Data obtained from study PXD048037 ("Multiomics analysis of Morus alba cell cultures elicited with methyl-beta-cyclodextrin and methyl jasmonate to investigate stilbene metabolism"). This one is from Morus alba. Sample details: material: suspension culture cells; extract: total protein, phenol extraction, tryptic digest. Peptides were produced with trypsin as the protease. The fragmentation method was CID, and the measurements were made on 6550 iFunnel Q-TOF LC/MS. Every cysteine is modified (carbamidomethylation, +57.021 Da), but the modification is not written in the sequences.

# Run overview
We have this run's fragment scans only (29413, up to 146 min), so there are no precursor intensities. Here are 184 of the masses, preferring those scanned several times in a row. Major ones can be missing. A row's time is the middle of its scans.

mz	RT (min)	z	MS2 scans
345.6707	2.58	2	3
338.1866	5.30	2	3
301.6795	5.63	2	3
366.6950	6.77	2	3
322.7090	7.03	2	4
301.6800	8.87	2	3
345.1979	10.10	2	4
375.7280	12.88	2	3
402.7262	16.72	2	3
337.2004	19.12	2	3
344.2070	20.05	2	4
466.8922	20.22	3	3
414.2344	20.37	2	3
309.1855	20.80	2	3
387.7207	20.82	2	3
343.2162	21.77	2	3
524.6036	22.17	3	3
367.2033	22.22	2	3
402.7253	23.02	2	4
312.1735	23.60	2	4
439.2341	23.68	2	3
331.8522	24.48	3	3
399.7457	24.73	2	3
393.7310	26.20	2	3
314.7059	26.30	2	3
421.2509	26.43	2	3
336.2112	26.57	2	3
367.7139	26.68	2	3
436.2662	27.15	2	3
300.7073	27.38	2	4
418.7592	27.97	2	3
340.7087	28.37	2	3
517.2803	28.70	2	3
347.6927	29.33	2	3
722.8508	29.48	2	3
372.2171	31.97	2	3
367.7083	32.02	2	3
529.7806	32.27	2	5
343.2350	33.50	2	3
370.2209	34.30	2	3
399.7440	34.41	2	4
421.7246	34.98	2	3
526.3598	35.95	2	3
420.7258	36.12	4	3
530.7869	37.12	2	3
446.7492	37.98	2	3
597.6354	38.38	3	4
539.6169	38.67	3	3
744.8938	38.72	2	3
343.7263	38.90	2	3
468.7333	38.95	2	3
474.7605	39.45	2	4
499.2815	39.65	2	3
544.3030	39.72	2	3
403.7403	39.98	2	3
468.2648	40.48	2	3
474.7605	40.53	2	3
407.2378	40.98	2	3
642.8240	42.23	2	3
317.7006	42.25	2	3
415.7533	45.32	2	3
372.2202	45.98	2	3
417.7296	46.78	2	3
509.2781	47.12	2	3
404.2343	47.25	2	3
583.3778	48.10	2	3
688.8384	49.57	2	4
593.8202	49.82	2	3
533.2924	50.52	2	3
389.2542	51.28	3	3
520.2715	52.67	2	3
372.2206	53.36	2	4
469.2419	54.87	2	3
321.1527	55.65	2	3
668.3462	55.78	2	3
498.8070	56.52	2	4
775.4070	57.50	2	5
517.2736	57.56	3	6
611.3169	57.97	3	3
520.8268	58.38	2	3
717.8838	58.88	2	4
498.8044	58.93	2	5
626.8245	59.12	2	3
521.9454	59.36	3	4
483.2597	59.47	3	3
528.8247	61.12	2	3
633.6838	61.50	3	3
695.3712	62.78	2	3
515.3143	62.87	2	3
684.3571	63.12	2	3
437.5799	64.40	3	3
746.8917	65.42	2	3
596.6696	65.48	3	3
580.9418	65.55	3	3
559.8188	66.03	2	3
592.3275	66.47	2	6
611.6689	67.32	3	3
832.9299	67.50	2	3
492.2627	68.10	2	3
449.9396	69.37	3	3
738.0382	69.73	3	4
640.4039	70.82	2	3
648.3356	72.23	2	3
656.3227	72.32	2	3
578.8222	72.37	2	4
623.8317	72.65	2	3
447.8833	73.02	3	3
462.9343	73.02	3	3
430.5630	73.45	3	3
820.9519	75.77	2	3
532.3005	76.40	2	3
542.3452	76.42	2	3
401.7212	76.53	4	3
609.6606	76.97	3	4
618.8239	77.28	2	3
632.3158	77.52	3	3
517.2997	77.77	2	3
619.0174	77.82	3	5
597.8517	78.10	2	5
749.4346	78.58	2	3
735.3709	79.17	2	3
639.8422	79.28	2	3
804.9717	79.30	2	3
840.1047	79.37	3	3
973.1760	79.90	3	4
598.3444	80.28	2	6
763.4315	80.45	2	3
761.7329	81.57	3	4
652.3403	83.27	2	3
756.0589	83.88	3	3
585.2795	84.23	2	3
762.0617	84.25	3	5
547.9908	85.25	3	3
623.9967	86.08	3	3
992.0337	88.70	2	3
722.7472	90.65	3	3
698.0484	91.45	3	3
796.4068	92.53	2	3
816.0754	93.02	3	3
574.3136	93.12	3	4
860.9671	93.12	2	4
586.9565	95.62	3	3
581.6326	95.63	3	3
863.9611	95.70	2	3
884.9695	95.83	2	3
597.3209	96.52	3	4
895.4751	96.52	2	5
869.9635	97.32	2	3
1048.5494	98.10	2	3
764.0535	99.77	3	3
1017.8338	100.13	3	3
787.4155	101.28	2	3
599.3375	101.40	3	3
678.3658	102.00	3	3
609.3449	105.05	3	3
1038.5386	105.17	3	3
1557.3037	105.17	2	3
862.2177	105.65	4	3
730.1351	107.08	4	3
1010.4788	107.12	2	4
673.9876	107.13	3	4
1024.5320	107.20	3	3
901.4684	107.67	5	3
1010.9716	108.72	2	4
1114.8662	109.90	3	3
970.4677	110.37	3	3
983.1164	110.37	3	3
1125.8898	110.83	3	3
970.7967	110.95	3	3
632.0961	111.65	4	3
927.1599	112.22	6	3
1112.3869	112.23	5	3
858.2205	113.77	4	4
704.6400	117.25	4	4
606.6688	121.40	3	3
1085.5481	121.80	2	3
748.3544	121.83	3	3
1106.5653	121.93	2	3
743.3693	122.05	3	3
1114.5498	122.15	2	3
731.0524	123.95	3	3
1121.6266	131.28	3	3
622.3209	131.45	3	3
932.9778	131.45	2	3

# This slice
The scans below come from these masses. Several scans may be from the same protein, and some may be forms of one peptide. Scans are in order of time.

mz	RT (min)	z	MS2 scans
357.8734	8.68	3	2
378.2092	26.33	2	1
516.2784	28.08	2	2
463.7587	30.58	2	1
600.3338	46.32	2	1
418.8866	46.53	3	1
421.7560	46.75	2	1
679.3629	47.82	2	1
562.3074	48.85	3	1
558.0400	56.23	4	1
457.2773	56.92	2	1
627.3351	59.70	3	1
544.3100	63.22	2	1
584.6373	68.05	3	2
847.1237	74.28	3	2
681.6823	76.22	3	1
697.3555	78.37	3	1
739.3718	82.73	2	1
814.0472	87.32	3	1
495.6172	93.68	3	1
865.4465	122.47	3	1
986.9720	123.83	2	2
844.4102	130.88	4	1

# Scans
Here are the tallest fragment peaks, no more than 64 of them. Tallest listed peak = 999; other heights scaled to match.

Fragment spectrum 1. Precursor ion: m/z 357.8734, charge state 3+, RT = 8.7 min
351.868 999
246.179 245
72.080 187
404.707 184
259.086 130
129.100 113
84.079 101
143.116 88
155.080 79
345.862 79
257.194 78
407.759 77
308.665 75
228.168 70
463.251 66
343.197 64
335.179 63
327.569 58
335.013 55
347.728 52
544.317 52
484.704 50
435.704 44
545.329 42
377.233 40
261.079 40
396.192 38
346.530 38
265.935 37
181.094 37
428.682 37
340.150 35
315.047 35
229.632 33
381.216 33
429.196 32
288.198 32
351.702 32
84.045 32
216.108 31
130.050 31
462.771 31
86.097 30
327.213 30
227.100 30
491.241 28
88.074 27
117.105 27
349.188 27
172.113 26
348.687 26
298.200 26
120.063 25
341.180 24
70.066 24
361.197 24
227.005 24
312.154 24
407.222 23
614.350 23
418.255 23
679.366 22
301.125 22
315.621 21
Proposed sequence: EEVKKPDVK (65%)
Fragment ions:
351.868: precursor-H2O^3
246.179: y2
72.080: immonium V
404.707: b7-H2O^2
84.079: immonium K-NH3
463.251: b8^2
343.197: y3-H2O
340.150: b3-H2O
229.632: y4^2
84.045: immonium E-H2O
462.771: y8-H2O^2
341.180: KPD internal
70.066: immonium P
312.154: PDV internal
614.350: b5

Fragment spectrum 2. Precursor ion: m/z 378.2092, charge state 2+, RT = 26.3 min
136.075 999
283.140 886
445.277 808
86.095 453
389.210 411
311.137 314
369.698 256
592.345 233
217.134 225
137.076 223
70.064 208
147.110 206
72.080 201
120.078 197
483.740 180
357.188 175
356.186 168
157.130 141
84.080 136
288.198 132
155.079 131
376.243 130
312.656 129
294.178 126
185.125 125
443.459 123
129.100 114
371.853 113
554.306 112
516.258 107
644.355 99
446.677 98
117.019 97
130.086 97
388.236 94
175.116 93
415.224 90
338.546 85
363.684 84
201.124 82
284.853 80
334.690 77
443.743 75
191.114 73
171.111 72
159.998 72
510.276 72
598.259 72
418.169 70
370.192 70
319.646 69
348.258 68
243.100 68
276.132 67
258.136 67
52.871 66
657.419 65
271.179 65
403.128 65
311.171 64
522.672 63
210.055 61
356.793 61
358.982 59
Proposed sequence: YFAGVAK (70%)
Fragment ions:
136.075: immonium Y
283.140: a2
445.277: y5
311.137: b2
369.698: precursor-NH3^2
592.345: y6
137.076: immonium Y 13C
147.110: y1
72.080: immonium V
120.078: immonium F
84.080: immonium K-NH3
130.086: y1-NH3
201.124: y2-NH3
171.111: VA internal
276.132: FAG internal

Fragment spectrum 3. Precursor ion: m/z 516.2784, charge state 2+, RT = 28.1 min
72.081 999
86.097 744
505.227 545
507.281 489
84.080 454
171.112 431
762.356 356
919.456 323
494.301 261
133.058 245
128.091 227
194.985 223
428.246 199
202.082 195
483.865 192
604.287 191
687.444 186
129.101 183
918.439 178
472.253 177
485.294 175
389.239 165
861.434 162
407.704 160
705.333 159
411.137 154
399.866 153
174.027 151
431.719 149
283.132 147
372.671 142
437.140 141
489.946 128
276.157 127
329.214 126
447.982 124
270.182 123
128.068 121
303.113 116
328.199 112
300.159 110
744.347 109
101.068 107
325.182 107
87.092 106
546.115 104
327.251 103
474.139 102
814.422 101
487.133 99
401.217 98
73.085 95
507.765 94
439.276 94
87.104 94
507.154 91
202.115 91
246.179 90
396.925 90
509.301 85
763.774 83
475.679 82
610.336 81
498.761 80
Proposed sequence: LGVGTVGEDGK (90%)
Fragment ions:
72.081: immonium V
86.097: immonium L/I
505.227: y5
84.080: immonium K-NH3
171.112: b2
762.356: y8
428.246: b5
604.287: y6
129.101: y1-H2O
918.439: y10
861.434: y9
705.333: y7
372.671: y8-H2O^2
270.182: b3
744.347: y8-H2O
73.085: immonium V 13C
507.765: precursor-NH3^2
509.301: b6-H2O

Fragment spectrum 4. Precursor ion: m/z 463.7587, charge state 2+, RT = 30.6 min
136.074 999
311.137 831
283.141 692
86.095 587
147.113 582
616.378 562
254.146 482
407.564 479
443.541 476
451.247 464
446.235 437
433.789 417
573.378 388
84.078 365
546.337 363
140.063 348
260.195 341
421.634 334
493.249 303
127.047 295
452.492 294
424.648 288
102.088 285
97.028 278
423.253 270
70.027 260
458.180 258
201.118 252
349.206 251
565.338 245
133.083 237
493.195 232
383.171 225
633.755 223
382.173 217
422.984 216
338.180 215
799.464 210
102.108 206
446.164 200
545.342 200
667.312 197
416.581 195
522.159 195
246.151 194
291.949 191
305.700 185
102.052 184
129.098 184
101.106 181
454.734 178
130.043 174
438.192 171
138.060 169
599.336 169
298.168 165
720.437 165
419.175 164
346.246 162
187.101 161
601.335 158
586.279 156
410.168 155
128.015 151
Proposed sequence: no confident match

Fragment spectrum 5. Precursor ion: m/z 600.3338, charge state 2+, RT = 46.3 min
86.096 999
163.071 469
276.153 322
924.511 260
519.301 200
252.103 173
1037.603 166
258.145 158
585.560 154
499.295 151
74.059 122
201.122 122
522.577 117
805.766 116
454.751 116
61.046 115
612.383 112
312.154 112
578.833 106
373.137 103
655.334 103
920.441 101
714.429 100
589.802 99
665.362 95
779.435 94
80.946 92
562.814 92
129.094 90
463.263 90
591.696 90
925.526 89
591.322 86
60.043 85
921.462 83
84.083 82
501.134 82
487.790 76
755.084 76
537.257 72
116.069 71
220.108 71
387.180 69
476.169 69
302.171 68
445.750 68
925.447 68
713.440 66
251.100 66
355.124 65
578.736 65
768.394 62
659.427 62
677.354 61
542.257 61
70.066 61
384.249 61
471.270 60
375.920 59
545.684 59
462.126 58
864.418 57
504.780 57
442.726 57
Proposed sequence: unassigned

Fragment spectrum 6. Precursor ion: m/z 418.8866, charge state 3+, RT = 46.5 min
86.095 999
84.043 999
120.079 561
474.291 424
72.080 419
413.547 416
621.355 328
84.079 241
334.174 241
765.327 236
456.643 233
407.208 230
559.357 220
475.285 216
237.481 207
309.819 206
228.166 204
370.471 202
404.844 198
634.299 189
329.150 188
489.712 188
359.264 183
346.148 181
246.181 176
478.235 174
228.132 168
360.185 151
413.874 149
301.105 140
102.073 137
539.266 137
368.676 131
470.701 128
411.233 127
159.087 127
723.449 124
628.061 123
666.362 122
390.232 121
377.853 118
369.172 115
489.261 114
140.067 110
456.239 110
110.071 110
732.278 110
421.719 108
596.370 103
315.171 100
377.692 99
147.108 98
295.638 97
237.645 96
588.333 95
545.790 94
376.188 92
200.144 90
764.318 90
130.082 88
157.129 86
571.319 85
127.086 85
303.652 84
Proposed sequence: FRDSQFDIVK (70%) / FRDSQFDLVK (20%)
Mass alone cannot separate the I and L versions.
Fragment ions (best match):
86.095: immonium L/I
120.079: immonium F
474.291: y4
72.080: immonium V
621.355: y5
634.299: b5
359.264: y3
246.181: y2
376.188: FDI internal

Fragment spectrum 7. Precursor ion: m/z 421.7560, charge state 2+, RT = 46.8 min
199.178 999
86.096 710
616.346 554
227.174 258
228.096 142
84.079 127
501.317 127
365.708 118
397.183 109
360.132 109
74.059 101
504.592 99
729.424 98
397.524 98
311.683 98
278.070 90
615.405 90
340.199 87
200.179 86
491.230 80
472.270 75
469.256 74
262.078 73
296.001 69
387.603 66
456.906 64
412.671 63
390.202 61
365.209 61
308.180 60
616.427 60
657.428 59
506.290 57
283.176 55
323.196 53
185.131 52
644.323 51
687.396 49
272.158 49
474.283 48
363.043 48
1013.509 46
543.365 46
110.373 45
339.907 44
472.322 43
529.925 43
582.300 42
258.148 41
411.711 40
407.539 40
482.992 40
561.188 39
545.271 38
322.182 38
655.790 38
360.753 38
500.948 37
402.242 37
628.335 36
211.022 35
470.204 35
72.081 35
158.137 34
Proposed sequence: IIDVNLR (90%)
Fragment ions:
199.178: a2
86.096: immonium L/I
616.346: y5
227.174: b2
501.317: y4
729.424: y6
200.179: a2 13C
402.242: y3
72.081: immonium V

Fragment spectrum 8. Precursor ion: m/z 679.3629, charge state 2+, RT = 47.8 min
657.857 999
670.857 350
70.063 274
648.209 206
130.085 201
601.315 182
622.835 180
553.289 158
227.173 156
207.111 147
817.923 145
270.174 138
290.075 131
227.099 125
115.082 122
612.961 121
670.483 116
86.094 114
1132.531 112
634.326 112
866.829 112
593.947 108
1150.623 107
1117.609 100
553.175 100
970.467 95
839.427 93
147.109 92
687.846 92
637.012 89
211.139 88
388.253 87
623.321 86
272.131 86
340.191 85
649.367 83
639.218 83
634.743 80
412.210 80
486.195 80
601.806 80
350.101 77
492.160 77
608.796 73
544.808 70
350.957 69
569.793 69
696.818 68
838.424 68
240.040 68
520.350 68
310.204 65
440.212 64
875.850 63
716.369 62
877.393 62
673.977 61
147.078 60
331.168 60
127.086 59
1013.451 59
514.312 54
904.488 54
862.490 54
Proposed sequence: LPENVK(carb)MDQIK (35%) / (carb)-LPENVKMDQIK (5%)
The doubt is over which residue is modified.
Fragment ions (best match):
670.857: precursor-NH3^2
70.063: immonium P
130.085: y1-NH3
553.289: b5
86.094: immonium L/I
634.326: y5
970.467: b8
388.253: y3
340.191: b3
838.424: b7-NH3
440.212: PENV internal
904.488: y7

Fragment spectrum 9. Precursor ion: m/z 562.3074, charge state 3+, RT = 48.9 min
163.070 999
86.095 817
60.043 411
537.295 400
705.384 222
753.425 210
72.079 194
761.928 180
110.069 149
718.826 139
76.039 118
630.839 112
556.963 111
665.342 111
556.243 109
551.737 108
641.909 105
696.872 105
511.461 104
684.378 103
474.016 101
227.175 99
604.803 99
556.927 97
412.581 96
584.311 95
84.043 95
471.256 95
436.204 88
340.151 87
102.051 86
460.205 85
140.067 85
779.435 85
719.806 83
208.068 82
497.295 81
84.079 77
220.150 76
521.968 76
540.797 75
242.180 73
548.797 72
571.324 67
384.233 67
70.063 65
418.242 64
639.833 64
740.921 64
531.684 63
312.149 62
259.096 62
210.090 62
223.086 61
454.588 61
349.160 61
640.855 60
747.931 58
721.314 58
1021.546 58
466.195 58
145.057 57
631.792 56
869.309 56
Proposed sequence: EEVKKPDVK(carb)AIEISG (55%) / EEVK(carb)KPDVKAIEISG (20%) / EEVKK(carb)PDVKAIEISG (10%)
The doubt is over which residue is modified.
Fragment ions (best match):
163.070: y2
86.095: immonium L/I
60.043: immonium S
705.384: b12^2
753.425: b13-NH3^2
72.079: immonium V
761.928: b13^2
76.039: y1
696.872: b12-NH3^2
584.311: b10^2
84.043: immonium E-H2O
340.151: b3-H2O
84.079: immonium K-NH3
548.797: b9^2
70.063: immonium P
259.096: b2
640.855: b11^2
145.057: y2-H2O

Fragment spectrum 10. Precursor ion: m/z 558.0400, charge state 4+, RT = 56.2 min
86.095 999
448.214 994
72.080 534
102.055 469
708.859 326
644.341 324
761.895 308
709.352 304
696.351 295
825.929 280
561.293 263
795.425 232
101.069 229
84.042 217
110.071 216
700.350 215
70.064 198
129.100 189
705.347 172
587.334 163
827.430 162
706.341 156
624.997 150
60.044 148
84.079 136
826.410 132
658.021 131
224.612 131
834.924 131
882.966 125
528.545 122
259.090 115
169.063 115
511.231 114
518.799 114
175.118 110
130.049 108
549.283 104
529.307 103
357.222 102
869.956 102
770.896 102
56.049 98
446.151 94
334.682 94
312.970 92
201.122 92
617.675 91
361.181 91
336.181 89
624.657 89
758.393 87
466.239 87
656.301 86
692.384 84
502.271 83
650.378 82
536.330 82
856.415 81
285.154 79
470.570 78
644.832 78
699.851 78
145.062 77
Proposed sequence: EEVKVEVEDDRVLQISGER (99%)
Fragment ions:
86.095: immonium L/I
448.214: y4
72.080: immonium V
102.055: a1
708.859: y12^2
644.341: y11^2
761.895: b13-H2O^2
696.351: b6-H2O
825.929: b14-H2O^2
561.293: y5
795.425: b7-H2O
101.069: immonium Q
700.350: y12-NH3^2
705.347: b12-H2O^2
624.997: y16^3 13C
60.044: immonium S
84.079: immonium K-NH3
826.410: b14-NH3^2
224.612: y4^2
834.924: b14^2
882.966: b15-NH3^2
259.090: b2
175.118: y1
529.307: y9^2
770.896: b13^2
201.122: IS internal
361.181: y3
336.181: y6-H2O^2
624.657: y16^3
758.393: y13^2
656.301: b11-NH3^2
699.851: y12-H2O^2
145.062: SG internal

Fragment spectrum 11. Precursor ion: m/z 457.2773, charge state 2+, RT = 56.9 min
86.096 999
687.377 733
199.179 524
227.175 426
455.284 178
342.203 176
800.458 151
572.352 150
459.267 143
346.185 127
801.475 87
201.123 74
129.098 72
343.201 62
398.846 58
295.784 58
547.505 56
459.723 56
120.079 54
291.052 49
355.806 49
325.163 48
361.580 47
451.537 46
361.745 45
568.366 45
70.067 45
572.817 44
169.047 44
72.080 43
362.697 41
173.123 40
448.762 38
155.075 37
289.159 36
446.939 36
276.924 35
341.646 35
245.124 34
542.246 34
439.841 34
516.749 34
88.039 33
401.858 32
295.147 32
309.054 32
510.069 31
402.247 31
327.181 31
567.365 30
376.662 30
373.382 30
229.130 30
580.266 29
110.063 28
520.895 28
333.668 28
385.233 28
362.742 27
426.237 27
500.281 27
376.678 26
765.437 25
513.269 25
Proposed sequence: ILDLIGNR (99%)
Fragment ions:
86.096: immonium L/I
687.377: y6
199.179: a2
227.175: b2
455.284: b4
342.203: b3
800.458: y7
572.352: y5
459.267: y4
346.185: y3
568.366: b5
448.762: precursor-NH3^2
289.159: y2
88.039: immonium D

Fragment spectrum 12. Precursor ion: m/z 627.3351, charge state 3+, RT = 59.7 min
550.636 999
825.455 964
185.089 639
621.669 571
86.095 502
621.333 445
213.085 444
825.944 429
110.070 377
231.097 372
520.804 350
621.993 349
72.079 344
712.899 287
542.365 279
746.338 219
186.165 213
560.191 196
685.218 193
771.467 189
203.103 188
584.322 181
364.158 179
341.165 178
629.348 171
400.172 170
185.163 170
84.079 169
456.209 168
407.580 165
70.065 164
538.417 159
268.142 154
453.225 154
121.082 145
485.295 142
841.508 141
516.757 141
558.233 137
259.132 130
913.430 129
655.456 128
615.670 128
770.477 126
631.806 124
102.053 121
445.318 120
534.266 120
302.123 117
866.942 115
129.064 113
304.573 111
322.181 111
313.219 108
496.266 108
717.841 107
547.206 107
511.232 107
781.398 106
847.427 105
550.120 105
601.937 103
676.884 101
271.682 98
Proposed sequence: ETPEAHVFQADLPGLKK (99%)
Fragment ions:
550.636: y15^3
825.455: y15^2
621.669: precursor-NH3^3
86.095: immonium L/I
621.333: precursor-H2O^3
213.085: b2-H2O
110.070: immonium H
231.097: b2
72.079: immonium V
542.365: y5
746.338: b7-H2O
203.103: a2
584.322: y16^3
456.209: b8^2
70.065: immonium P
485.295: y9^2
841.508: y8
655.456: y6
770.477: y7
102.053: a1
445.318: y4
534.266: PEAHV internal
511.232: b9-H2O^2
676.884: y12^2
271.682: y5^2

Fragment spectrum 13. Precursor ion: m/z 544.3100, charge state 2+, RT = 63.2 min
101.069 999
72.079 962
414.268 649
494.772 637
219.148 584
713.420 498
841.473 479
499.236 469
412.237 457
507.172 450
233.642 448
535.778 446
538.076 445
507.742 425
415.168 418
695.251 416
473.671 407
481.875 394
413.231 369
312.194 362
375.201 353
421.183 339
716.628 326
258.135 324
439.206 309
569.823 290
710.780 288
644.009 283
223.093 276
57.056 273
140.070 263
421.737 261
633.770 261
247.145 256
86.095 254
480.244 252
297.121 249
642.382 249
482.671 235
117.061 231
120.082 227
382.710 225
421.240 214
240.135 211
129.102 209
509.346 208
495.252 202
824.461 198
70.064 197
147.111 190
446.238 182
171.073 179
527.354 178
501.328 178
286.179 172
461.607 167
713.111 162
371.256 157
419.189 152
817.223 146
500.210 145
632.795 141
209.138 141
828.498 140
Proposed sequence: VFQADLPGLK (99%)
Fragment ions:
101.069: immonium Q
72.079: immonium V
414.268: y4
494.772: y9^2
219.148: a2
713.420: y7
841.473: y8
412.237: y8-H2O^2
375.201: b3
247.145: b2
86.095: immonium L/I
642.382: y6
120.082: immonium F
421.240: y8^2
129.102: y1-H2O
824.461: y8-NH3
70.064: immonium P
147.111: y1
446.238: b4
527.354: y5

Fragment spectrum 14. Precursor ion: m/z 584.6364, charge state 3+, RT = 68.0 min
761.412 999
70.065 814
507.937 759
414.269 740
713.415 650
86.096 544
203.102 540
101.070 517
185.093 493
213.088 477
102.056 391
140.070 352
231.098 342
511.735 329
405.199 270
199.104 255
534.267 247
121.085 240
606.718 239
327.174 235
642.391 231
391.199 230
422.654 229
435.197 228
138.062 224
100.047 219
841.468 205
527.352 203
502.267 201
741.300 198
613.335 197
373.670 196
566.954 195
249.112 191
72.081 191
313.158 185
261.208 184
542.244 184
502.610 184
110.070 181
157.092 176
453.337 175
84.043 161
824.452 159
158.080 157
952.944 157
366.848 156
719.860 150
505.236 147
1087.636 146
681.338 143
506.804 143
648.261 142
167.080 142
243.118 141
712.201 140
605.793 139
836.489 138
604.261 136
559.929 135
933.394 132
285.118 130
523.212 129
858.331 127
Against scan 12, the neutral mass is about 128.10 Da lighter. Shared peaks include that scan's b2. Shifted by that mass, divided by the ion's charge: scan 12's y5 to 414.269 (y4 here), y6 to 527.352 (y5 here), y7 to 642.391 (y6 here), y8 to 713.415 (y7 here), y15^2 to 761.412 (y14^2 here).
Proposed sequence: ETPEAHVFQADLPGLK (90%)
Fragment ions:
761.412: y14^2
70.065: immonium P
507.937: y14^3
414.269: y4
713.415: y7
86.096: immonium L/I
203.102: a2
101.070: immonium Q
213.088: b2-H2O
102.056: a1
231.098: b2
511.735: b9-NH3^2
534.267: PEAHV internal
642.391: y6
435.197: PEAH internal
841.468: y8
527.352: y5
373.670: b7-H2O^2
72.081: immonium V
110.070: immonium H
84.043: immonium E-H2O
824.452: y8-NH3
1087.636: y10
681.338: PEAHVF internal
604.261: b11-H2O^2

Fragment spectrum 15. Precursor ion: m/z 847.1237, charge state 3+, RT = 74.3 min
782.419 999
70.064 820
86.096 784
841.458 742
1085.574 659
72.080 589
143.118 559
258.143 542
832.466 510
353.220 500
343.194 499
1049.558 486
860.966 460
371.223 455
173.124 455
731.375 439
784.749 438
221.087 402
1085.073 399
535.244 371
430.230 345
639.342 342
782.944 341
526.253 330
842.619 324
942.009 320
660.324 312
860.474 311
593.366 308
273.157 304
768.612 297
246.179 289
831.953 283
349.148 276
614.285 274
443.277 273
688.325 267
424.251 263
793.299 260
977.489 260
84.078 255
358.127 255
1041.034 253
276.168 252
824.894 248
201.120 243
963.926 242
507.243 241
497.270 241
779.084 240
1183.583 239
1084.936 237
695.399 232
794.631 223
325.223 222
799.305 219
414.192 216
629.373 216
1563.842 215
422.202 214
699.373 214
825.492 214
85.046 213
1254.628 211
Proposed sequence: VASIASQYGVPVIADGGISNSGHIVK (90%)
Fragment ions:
782.419: y16^2
70.064: immonium P
86.096: immonium L/I
841.458: y8
1085.574: y22^2 13C
72.080: immonium V
143.118: a2
258.143: b3
353.220: b4-H2O
343.194: ASIA internal
1049.558: y21^2
371.223: b4
1085.073: y22^2
639.342: b7-H2O
942.009: y19^2
860.474: y18^2
246.179: y2
831.953: y17^2
349.148: QYG internal
424.251: b5-H2O
1041.034: y21-NH3^2
201.120: SI internal
497.270: y10-H2O^2
1183.583: y12
1563.842: y16
1254.628: y13

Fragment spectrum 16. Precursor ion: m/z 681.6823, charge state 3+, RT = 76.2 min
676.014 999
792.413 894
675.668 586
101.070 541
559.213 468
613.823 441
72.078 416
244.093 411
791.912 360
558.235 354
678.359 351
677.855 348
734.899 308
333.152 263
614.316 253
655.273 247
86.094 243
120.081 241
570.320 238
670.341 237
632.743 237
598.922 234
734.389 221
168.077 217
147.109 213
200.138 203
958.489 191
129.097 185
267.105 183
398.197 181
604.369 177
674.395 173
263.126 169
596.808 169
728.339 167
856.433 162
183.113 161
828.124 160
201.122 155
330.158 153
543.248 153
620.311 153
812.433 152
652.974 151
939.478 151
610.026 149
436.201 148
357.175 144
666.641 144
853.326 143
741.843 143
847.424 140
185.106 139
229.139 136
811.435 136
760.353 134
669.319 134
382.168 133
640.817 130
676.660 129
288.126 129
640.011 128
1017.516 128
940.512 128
Proposed sequence: QGFQDLGASSLQSAHDLLR (90%)
Fragment ions:
676.014: precursor-NH3^3
675.668: precursor-H2O^3
101.070: a1
559.213: b5-NH3
613.823: y11^2
791.912: y15^2
558.235: b5-H2O
678.359: y13^2 13C
677.855: y13^2
333.152: b3
86.094: immonium L/I
120.081: immonium F
570.320: y10^2
734.389: y14^2
168.077: b2-H2O
728.339: b7-H2O
939.478: y8
357.175: QDL internal
847.424: y16-NH3^2
811.435: y7
640.817: y12-NH3^2

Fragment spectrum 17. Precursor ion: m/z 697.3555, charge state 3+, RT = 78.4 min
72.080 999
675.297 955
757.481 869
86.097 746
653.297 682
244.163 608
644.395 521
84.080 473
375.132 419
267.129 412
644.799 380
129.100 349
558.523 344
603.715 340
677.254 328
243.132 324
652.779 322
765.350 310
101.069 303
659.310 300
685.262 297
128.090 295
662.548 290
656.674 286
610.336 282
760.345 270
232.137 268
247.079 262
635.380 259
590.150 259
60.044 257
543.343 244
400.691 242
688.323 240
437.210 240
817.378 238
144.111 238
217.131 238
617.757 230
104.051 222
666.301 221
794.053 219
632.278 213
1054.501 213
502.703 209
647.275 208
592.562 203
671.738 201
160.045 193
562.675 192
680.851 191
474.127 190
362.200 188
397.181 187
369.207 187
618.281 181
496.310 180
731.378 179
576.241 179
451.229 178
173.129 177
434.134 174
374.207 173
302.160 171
Proposed sequence: MDQIK(carb)ASMDNGVLTVTVPK (85%)
Fragment ions:
72.080: immonium V
757.481: y7
86.097: immonium L/I
244.163: y2
644.395: y6
84.080: immonium K-NH3
375.132: b3
129.100: y1-H2O
765.350: b14-H2O^2
101.069: immonium Q
659.310: b5
60.044: immonium S
543.343: y5
817.378: b7
617.757: b11^2
104.051: immonium M
680.851: y13^2

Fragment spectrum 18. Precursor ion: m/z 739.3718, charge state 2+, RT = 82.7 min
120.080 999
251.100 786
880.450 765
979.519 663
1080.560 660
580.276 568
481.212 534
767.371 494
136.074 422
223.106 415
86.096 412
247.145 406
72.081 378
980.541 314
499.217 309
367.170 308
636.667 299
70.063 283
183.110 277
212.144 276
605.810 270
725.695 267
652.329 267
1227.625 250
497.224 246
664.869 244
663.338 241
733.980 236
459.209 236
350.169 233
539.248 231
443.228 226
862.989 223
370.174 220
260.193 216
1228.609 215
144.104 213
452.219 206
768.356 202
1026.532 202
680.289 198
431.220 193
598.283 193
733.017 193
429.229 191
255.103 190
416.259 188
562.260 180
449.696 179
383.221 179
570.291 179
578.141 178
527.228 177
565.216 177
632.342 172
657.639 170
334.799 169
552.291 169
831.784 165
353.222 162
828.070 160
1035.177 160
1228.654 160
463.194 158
Proposed sequence: SYFTVLDLSYNR (99%)
Fragment ions:
120.080: immonium F
251.100: b2
880.450: y7
979.519: y8
1080.560: y9
580.276: b5-H2O
481.212: b4-H2O
767.371: y6
136.074: immonium Y
223.106: a2
86.096: immonium L/I
72.081: immonium V
499.217: b4
605.810: y10-NH3^2
652.329: y5
1227.625: y10
539.248: y4
370.174: a3
452.219: y3
1026.532: b9
598.283: b5
429.229: TVLD internal
570.291: a5

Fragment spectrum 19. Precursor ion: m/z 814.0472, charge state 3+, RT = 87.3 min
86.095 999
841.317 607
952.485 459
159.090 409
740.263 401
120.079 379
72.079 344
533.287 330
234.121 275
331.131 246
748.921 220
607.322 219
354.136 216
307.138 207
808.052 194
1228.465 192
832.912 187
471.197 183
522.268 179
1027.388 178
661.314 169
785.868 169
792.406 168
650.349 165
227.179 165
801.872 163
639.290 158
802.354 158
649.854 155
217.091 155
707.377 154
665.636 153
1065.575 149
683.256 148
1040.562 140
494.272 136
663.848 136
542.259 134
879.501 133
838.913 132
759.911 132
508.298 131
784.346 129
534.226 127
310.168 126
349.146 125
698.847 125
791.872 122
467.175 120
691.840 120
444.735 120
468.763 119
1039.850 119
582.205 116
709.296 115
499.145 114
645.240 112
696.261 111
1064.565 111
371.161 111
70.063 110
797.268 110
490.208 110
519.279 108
Proposed sequence: AALHEPYLGIFNSWTGTDCCK (90%)
Fragment ions:
86.095: immonium L/I
841.317: y7
952.485: b9
159.090: immonium W
740.263: y6
120.079: immonium F
533.287: b10^2
307.138: y2
808.052: precursor-H2O^3
1228.465: y10
522.268: b5
1027.388: y8
1065.575: b10
683.256: y5
494.272: a5
663.848: b12^2
310.168: b6^2
698.847: b13-NH3^2
791.872: b14-NH3^2
467.175: y3
582.205: y4
70.063: immonium P

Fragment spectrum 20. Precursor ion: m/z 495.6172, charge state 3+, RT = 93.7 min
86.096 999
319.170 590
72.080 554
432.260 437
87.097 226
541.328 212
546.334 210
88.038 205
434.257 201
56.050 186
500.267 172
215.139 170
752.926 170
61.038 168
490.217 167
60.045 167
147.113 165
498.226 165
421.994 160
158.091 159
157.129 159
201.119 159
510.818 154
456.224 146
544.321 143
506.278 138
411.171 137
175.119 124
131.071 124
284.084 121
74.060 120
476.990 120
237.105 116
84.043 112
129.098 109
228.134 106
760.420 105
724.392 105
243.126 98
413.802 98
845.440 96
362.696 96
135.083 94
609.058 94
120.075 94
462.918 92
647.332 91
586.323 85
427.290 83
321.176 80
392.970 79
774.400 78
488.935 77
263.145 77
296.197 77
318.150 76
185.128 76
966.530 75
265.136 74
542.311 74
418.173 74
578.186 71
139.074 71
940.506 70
Proposed sequence: LTVLNVADNLISGR (99%)
Fragment ions:
86.096: immonium L/I
319.170: y3
72.080: immonium V
432.260: y4
541.328: b5
88.038: immonium D
215.139: b2
60.045: immonium S
158.091: y1-NH3
175.119: y1
74.060: immonium T
845.440: y8
586.323: y11^2
427.290: b4
774.400: y7
296.197: b3-H2O
940.506: b9

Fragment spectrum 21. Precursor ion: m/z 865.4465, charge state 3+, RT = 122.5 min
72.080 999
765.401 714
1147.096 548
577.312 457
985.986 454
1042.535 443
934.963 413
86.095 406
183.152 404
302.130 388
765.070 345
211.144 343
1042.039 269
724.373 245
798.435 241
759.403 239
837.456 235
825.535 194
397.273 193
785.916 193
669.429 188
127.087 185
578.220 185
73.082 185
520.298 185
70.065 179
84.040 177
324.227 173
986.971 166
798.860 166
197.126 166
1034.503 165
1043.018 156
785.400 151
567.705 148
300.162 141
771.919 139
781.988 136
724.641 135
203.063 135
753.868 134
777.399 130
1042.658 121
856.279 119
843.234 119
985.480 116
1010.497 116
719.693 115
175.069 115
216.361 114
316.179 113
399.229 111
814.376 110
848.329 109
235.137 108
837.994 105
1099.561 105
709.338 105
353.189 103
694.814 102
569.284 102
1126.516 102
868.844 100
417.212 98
Proposed sequence: SDVPIITPNELAEADGLLFGFPTR with a sodium ion in place of a proton (+21.982 Da); the site is not settled (40%)
Fragment ions:
72.080: immonium V
1147.096: y21^2
577.312: y5
1042.535: y19^2 13C
934.963: y17^2
86.095: immonium L/I
302.130: b3
1042.039: y19^2
724.373: y6
837.456: y7
70.065: immonium P
324.227: PII internal
203.063: b2
985.480: y18^2
175.069: a2

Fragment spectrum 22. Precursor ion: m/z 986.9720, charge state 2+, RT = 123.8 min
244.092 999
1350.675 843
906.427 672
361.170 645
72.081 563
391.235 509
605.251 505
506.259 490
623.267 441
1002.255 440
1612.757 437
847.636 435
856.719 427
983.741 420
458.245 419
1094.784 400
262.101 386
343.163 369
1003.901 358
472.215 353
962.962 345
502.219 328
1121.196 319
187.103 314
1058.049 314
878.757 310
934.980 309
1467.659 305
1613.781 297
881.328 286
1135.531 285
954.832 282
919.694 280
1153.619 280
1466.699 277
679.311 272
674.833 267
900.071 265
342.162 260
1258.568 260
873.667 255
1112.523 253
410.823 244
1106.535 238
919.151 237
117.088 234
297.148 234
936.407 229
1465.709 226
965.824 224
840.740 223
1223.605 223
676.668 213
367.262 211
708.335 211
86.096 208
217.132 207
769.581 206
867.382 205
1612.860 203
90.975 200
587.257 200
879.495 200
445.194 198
Proposed sequence: SSSVFDPFSLDVWDPFK (99%)
Fragment ions:
244.092: b3-H2O
1350.675: y11
906.427: y7
361.170: b4
72.081: immonium V
391.235: y3
605.251: b6-H2O
506.259: y4
623.267: b6
1612.757: y13
262.101: b3
343.163: b4-H2O
1467.659: b13
1106.535: y9
936.407: b9-H2O
1465.709: y12
86.096: immonium L/I
867.382: b8

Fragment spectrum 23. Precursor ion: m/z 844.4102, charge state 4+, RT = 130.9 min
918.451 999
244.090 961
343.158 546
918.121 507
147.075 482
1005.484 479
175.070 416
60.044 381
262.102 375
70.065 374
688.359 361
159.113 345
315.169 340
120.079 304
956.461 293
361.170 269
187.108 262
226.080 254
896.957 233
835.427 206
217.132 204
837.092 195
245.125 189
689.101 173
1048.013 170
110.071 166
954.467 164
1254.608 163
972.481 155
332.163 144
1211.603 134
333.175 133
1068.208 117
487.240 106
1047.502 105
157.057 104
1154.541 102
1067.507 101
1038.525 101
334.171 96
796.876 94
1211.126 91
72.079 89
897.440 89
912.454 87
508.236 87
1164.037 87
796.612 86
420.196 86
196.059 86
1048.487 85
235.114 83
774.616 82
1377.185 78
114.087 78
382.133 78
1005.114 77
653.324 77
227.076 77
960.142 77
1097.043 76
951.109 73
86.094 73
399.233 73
Proposed sequence: SSSVFDPFSLDVWDPFKDFSVHFPSELSR (99%)
Fragment ions:
918.451: y23^3 13C
244.090: b3-H2O
343.158: b4-H2O
918.121: y23^3
147.075: a2
1005.484: y25^3
175.070: b2
60.044: a1
262.102: b3
70.065: immonium P
688.359: y6
159.113: SV-CO internal
120.079: immonium F
956.461: y24^3
361.170: b4
187.108: SV internal
896.957: y15^2
835.427: y7
245.125: y2-NH3
1048.013: y17^2 13C
110.071: immonium H
954.467: y16^2
1254.608: y21^2
972.481: y8
333.175: a4
1047.502: y17^2
1154.541: y19^2
1067.507: b10
1038.525: y26^3
72.079: immonium V
508.236: b5
653.324: y11^2
1097.043: y18^2
86.094: immonium L/I

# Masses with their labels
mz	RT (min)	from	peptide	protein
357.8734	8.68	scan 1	EEVKKPDVK (uncertain)	SHSP domain-containing protein (W9QE87), if the peptide is right
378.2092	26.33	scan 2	YFAGVAK (uncertain)	NAD(P)H dehydrogenase (quinone) (W9S6S3), if the peptide is right
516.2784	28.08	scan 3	LGVGTVGEDGK	Inosine-5'-monophosphate dehydrogenase (W9RD41)
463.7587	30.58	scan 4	no label	-
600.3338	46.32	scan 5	no label	-
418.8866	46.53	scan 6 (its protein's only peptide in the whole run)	FRDSQFDIVK (I or L uncertain)	Peptidase M20 dimerisation domain-containing protein (W9QVS6) (rests on one peptide)
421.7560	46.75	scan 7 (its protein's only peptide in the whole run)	IIDVNLR	Sex determination protein tasselseed-2 (W9SZN1) (rests on one peptide)
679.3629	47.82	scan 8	LPENVK(carb)MDQIK (only a guess)	SHSP domain-containing protein (W9QE87), if the peptide is right
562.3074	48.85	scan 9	EEVKKPDVK(carb)AIEISG (site uncertain)	SHSP domain-containing protein (W9QE87)
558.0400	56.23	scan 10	EEVKVEVEDDRVLQISGER	SHSP domain-containing protein (W9QE87)
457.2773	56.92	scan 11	ILDLIGNR	DNA-damage-repair/toleration protein (W9R010)
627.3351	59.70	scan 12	ETPEAHVFQADLPGLKK	SHSP domain-containing protein (W9QE87)
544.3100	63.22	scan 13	VFQADLPGLK	SHSP domain-containing protein (W9QE87)
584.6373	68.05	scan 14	ETPEAHVFQADLPGLK	SHSP domain-containing protein (W9QE87)
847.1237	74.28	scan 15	VASIASQYGVPVIADGGISNSGHIVK	Inosine-5'-monophosphate dehydrogenase (W9RD41)
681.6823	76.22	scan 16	QGFQDLGASSLQSAHDLLR	Inosine-5'-monophosphate dehydrogenase (W9RD41)
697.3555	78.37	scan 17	MDQIK(carb)ASMDNGVLTVTVPK	SHSP domain-containing protein (W9QE87)
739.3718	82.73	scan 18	SYFTVLDLSYNR	DNA-damage-repair/toleration protein (W9R010)
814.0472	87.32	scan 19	AALHEPYLGIFNSWTGTDCCK	DNA-damage-repair/toleration protein (W9R010)
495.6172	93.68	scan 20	LTVLNVADNLISGR	DNA-damage-repair/toleration protein (W9R010)
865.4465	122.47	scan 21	SDVPIITPNELAEADGLLFGFPTR + a sodium ion in place of a proton (+21.982 Da) (site open) (only a guess)	NAD(P)H dehydrogenase (quinone) (W9S6S3), if the peptide is right
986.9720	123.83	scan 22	SSSVFDPFSLDVWDPFK	SHSP domain-containing protein (W9QE87)
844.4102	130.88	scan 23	SSSVFDPFSLDVWDPFKDFSVHFPSELSR	SHSP domain-containing protein (W9QE87)

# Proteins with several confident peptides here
- Scans 3, 15 and 16: 3 peptides of Inosine-5'-monophosphate dehydrogenase (L484_019247, W9RD41, Morus notabilis). These scans cover residues 221-231, 338-363 and 452-470 of its 500 residues.
- Scans 9, 10, 12, 13, 14, 17, 22 and 23: 8 peptides of SHSP domain-containing protein (L484_006026, W9QE87, Morus notabilis). These scans cover residues 13-41, 55-90 and 123-156 of its 156 residues. Scans 1 and 8 may belong here too.
- Scans 11, 18, 19 and 20: 4 peptides of DNA-damage-repair/toleration protein (L484_007962, W9R010, Morus notabilis). These scans cover residues 38-58, 136-143, 158-171 and 299-310 of its 367 residues.